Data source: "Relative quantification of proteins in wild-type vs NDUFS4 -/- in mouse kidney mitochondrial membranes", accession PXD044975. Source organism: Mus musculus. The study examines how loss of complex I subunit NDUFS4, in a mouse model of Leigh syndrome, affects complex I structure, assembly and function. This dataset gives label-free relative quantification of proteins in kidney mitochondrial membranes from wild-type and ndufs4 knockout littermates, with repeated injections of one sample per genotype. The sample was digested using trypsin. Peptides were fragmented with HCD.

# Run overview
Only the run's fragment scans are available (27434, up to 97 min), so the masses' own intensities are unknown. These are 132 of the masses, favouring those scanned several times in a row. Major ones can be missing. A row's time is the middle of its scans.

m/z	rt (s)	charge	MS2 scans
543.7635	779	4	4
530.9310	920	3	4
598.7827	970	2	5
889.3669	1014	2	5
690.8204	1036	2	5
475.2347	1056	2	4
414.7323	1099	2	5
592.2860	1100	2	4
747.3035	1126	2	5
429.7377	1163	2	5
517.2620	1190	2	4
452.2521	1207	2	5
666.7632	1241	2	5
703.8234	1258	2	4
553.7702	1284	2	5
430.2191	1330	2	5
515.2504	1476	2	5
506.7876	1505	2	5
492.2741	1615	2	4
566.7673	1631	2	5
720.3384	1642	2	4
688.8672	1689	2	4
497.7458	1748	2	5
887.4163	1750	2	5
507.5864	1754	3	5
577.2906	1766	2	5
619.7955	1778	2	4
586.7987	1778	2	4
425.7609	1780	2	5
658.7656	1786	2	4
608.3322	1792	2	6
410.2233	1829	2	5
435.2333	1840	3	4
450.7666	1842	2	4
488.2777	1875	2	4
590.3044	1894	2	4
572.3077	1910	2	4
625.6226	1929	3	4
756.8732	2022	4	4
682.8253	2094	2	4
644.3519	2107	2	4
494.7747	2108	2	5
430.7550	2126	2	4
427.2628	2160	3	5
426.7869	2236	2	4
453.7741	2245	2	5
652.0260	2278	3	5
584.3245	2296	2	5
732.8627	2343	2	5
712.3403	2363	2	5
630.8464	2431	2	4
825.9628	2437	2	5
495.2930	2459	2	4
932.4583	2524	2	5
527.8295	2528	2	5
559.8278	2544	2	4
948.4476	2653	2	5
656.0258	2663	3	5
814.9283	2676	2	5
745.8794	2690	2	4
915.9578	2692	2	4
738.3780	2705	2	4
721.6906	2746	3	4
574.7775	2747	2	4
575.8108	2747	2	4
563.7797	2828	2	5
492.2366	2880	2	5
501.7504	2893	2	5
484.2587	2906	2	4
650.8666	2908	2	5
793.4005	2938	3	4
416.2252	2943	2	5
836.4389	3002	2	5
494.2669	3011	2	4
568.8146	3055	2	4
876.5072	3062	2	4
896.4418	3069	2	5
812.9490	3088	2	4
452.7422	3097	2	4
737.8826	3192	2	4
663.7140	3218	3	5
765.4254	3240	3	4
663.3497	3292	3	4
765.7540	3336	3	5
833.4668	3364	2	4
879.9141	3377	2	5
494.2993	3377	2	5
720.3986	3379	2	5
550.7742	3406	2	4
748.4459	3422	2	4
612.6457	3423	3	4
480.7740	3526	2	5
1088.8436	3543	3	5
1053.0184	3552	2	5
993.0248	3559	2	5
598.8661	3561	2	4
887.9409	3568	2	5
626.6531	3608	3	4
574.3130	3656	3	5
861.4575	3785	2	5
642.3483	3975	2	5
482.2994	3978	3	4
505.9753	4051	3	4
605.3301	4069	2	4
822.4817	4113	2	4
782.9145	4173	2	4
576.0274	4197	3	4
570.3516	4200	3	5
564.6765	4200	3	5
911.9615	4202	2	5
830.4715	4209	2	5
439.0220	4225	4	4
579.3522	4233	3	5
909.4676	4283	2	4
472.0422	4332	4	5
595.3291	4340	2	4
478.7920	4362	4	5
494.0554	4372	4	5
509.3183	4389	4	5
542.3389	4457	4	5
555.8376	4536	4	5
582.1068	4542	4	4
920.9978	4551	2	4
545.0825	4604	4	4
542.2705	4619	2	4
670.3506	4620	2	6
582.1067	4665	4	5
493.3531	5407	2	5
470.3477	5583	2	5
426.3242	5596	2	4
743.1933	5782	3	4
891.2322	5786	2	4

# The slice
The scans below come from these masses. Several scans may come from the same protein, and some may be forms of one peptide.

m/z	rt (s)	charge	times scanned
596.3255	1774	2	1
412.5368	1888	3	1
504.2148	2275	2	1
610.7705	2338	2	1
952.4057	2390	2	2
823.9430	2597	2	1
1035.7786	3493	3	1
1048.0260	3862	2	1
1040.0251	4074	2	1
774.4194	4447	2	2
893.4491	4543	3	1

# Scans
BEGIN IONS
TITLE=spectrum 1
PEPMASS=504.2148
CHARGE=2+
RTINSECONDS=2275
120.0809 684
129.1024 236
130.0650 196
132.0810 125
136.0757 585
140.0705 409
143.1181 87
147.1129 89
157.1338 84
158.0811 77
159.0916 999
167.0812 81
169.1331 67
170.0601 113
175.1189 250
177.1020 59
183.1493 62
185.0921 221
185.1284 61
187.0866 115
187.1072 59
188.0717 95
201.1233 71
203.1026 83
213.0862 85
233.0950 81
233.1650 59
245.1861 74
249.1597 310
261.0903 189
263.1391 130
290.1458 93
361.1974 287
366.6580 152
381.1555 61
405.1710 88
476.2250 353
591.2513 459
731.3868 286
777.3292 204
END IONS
ID: ETWDDRW - 98%
Ions assigned:
361.1974	y2
476.2250	y3
591.2513	y4
777.3292	y5
187.0866	y1-H2O
213.0862	b2-H2O
203.1026	a2
159.0916	W immonium

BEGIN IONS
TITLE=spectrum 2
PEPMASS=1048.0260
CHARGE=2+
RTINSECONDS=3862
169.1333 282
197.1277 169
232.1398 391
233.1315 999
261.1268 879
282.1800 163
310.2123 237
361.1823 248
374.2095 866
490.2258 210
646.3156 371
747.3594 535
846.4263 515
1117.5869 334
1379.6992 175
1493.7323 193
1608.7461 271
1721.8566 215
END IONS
ID: M(ox)ILLDDNFASIVTGVEEGR - 99%
Ions assigned:
232.1398	y2
361.1823	y3
490.2258	y4
646.3156	y6
747.3594	y7
846.4263	y8
1117.5869	y11
1493.7323	y14
1608.7461	y15
261.1268	b2
374.2095	b3
197.1277	b2-CH4SO
310.2123	b3-CH4SO
233.1315	a2

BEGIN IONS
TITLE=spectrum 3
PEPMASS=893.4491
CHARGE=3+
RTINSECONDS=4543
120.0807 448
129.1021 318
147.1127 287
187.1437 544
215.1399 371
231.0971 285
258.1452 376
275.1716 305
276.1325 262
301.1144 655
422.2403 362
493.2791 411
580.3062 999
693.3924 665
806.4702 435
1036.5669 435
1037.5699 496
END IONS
ID: GQDLGDTTTLEDPSVITEILSAFQK - 90%
Ions assigned:
147.1127	y1
275.1716	y2
422.2403	y3
493.2791	y4
580.3062	y5
693.3924	y6
806.4702	y7
1036.5669	y9
301.1144	b3
129.1021	y1-H2O
258.1452	y2-NH3
187.1437	int(TL-CO)
215.1399	int(TL)
231.0971	int(TE)
276.1325	int(FQ)
120.0807	F immonium
1037.5699	y9 13C

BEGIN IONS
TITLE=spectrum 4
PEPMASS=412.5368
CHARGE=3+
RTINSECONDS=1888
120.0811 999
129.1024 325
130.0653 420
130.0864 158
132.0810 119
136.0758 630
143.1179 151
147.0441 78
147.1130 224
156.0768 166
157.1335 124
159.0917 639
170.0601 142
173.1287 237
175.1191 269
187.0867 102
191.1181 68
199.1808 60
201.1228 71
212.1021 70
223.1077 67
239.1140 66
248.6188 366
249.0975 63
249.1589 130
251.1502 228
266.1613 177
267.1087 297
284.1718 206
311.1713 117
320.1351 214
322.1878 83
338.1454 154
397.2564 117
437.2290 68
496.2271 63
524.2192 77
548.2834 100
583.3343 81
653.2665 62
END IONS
ID: HEAWEWLHK - 99%
Ions assigned:
147.1130	y1
284.1718	y2
397.2564	y3
583.3343	y4
267.1087	b2
338.1454	b3
524.2192	b4
653.2665	b5
129.1024	y1-H2O
130.0864	y1-NH3
266.1613	y2-H2O
249.0975	b2-H2O
320.1351	b3-H2O
239.1140	a2
496.2271	a4
437.2290	int(WLH)
159.0917	W immonium

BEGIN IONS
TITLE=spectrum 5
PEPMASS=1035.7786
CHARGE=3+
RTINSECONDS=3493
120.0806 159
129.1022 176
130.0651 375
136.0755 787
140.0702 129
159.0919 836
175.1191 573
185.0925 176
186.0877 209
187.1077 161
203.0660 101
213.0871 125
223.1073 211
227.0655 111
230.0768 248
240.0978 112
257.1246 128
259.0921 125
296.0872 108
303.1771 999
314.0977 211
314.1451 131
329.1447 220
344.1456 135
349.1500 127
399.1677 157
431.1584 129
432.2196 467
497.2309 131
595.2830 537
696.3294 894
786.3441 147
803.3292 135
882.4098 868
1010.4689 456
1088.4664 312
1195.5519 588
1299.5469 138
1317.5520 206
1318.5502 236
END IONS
ID: ETWDDRWVNDVEDSYGQQWTYEQR - 90%
Ions assigned:
175.1191	y1
303.1771	y2
432.2196	y3
595.2830	y4
696.3294	y5
882.4098	y6
1010.4689	y7
1195.5519	y9
803.3292	b6
1088.4664	b8
1317.5520	b10
497.2309	y7-NH3^2
213.0871	b2-H2O
399.1677	b3-H2O
1299.5469	b10-H2O
186.0877	int(GQ)
203.0660	int(DS)
230.0768	int(ND)
257.1246	int(QQ)
314.1451	int(GQQ)
329.1447	int(VND)
344.1456	int(DVE)
349.1500	int(YGQ)
136.0755	Y immonium
159.0919	W immonium
1318.5502	b10 13C

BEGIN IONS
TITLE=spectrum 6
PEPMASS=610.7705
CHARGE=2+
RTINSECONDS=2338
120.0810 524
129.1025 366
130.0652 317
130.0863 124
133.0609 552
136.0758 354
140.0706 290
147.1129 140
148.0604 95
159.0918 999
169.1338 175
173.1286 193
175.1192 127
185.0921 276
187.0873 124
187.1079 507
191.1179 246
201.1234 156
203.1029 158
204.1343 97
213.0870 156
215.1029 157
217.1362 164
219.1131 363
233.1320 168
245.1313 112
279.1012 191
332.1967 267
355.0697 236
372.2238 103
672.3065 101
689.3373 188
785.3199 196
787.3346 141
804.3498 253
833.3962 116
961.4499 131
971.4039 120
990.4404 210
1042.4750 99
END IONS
Relative to scan 1, this peptide measures about 213.11 Da heavier. Moved by the same mass: that scan's y3 to 689.3373 (y5 here), y4 to 804.3498 (y6 here), y5 to 990.4404 (y7 here).
ID: ETWDDRWVN - 99%
Ions assigned:
133.0609	y1
689.3373	y5
804.3498	y6
990.4404	y7
215.1029	y2-NH3
672.3065	y5-NH3
787.3346	y6-NH3
213.0870	b2-H2O
785.3199	b6-H2O
971.4039	b7-H2O
203.1029	a2
159.0918	W immonium

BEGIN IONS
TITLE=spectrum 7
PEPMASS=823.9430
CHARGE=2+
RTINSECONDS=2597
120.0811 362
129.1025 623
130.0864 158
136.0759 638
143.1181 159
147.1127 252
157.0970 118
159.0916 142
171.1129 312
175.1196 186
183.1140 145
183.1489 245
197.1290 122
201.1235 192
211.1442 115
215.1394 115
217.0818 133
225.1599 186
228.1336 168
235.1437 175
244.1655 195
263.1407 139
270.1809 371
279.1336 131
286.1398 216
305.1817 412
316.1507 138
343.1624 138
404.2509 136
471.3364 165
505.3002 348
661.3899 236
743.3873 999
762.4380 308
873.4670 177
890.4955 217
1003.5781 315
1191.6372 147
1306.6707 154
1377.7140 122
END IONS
ID: LGVADGMLQTGVTVGTK - 99%
Ions assigned:
147.1127	y1
305.1817	y3
404.2509	y4
505.3002	y5
661.3899	y7
762.4380	y8
890.4955	y9
1003.5781	y10
1191.6372	y12
1306.6707	y13
1377.7140	y14
171.1129	b2
270.1809	b3
129.1025	y1-H2O
130.0864	y1-NH3
873.4670	y9-NH3
143.1181	a2
228.1336	int(GVA)
286.1398	int(VAD)
343.1624	int(GVAD)

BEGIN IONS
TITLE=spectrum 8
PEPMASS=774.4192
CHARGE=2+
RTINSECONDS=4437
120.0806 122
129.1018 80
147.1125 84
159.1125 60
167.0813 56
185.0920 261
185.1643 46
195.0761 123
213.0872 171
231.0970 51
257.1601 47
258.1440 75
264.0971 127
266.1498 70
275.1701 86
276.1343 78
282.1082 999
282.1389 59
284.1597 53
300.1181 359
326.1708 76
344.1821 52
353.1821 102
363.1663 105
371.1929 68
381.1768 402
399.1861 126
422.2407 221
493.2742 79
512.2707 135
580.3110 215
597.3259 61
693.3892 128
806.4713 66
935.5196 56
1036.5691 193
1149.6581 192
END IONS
Relative to scan 3, this peptide measures about 1130.50 Da lighter. The peaks in common include that scan's y1, y2, y3, y4, y5, y6, y7 and y9.
ID: DPSVITEILSAFQK - 99%
Ions assigned:
147.1125	y1
275.1701	y2
422.2407	y3
493.2742	y4
580.3110	y5
693.3892	y6
806.4713	y7
935.5196	y8
1036.5691	y9
1149.6581	y10
213.0872	b2
300.1181	b3
399.1861	b4
512.2707	b5
129.1018	y1-H2O
257.1601	y2-H2O
258.1440	y2-NH3
195.0761	b2-H2O
282.1082	b3-H2O
381.1768	b4-H2O
185.0920	a2
371.1929	a4
231.0970	int(TE)
266.1498	int(PSV-H2O)
276.1343	int(FQ)
284.1597	int(PSV)
326.1708	int(ITE-H2O)
344.1821	int(ITE)
120.0806	F immonium

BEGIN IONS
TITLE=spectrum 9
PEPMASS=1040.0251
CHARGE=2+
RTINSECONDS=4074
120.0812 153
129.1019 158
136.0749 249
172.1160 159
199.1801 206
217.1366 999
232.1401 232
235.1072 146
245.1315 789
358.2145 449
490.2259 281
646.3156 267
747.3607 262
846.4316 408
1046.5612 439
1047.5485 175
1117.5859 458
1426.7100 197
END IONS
Compared with scan 2, the neutral mass is about 16.00 Da lighter. Recurring here: scan 2's y2, y4, y6, y7, y8 and y11. Shifted by that mass: that scan's b2 to 245.1315, b3 to 358.2145.
ID: MILLDDNFASIVTGVEEGR - 99%
Ions assigned:
232.1401	y2
490.2259	y4
646.3156	y6
747.3607	y7
846.4316	y8
1117.5859	y11
245.1315	b2
358.2145	b3
217.1366	a2
120.0812	F immonium

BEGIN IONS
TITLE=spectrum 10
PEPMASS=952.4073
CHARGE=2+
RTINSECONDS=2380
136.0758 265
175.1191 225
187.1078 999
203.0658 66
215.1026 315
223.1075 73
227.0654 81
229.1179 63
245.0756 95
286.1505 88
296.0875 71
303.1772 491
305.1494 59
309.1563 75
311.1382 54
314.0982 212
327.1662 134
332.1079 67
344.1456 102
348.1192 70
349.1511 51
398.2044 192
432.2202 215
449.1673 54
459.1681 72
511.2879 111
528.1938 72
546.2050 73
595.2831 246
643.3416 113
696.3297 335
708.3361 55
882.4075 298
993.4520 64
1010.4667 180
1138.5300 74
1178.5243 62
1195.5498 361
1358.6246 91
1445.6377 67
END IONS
Relative to scan 5, this peptide measures about 1201.51 Da lighter. Recurring here: that scan's y1, y2, y3, y4, y5, y6, y7 and y9.
ID: DVEDSYGQQWTYEQR - 99%
Ions assigned:
175.1191	y1
303.1772	y2
432.2202	y3
595.2831	y4
696.3297	y5
882.4075	y6
1010.4667	y7
1138.5300	y8
1195.5498	y9
1358.6246	y10
1445.6377	y11
215.1026	b2
344.1456	b3
459.1681	b4
546.2050	b5
286.1505	y2-NH3
993.4520	y7-NH3
1178.5243	y9-NH3
528.1938	b5-H2O
187.1078	a2
203.0658	int(DS)
227.0654	int(ED-H2O)
229.1179	int(VE)
245.0756	int(ED)
314.0982	int(EDS-H2O)
332.1079	int(EDS)
349.1511	int(YGQ)
136.0758	Y immonium

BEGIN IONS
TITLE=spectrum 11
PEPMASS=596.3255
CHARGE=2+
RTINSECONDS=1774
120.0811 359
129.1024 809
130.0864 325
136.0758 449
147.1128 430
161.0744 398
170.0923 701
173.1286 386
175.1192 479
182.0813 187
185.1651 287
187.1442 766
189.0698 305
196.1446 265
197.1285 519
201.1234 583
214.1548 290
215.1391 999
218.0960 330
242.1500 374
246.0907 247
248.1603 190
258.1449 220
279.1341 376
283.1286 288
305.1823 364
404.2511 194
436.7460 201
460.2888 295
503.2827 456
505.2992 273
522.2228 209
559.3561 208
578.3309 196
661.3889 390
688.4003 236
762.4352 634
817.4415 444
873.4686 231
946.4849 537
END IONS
Relative to scan 7, the neutral mass is about 455.23 Da lighter. The peaks in common include scan 7's y1, y3, y4, y5, y7 and y8.
ID: GMLQTGVTVGTK - 99%
Ions assigned:
147.1128	y1
248.1603	y2
305.1823	y3
404.2511	y4
505.2992	y5
661.3889	y7
762.4352	y8
189.0698	b2
129.1024	y1-H2O
130.0864	y1-NH3
873.4686	y9-NH3
436.7460	y9-H2O^2
161.0744	a2
258.1449	int(TGV)

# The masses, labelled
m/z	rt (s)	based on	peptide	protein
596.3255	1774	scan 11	GMLQTGVTVGTK	Rtn4ip1
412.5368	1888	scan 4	HEAWEWLHK	Acss1
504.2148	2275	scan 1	ETWDDRW	Atp1a1
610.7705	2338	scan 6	ETWDDRWVN	Atp1a1
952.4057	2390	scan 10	DVEDSYGQQWTYEQR	Atp1a1
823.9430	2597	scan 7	LGVADGMLQTGVTVGTK	Rtn4ip1
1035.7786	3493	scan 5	ETWDDRWVNDVEDSYGQQWTYEQR	Atp1a1
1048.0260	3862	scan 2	M(ox)ILLDDNFASIVTGVEEGR	Atp1a1 (or a close relative)
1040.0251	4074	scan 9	MILLDDNFASIVTGVEEGR	Atp1a1 (or a close relative)
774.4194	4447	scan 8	DPSVITEILSAFQK	Acss1
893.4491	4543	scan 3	GQDLGDTTTLEDPSVITEILSAFQK	Acss1

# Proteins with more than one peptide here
- Scans 1, 2, 5, 6, 9 and 10: 5 peptides of Sodium/potassium-transporting ATPase subunit alpha-1 (Atp1a1, Q8VDN2). These scans cover residues 748-766 and 888-911 of its 1023 residues. 1 of the peptides could also come from a close relative.
- Scans 3, 4 and 8: 3 peptides of Acetyl-coenzyme A synthetase 2-like, mitochondrial (Acss1, Q99NB1). These scans cover residues 415-423 and 649-673 of its 682 residues.
- Scans 7 and 11: 2 peptides of NAD(P)H oxidoreductase RTN4IP1, mitochondrial (Rtn4ip1, Q924D0). These scans cover residues 311-327 of its 396 residues.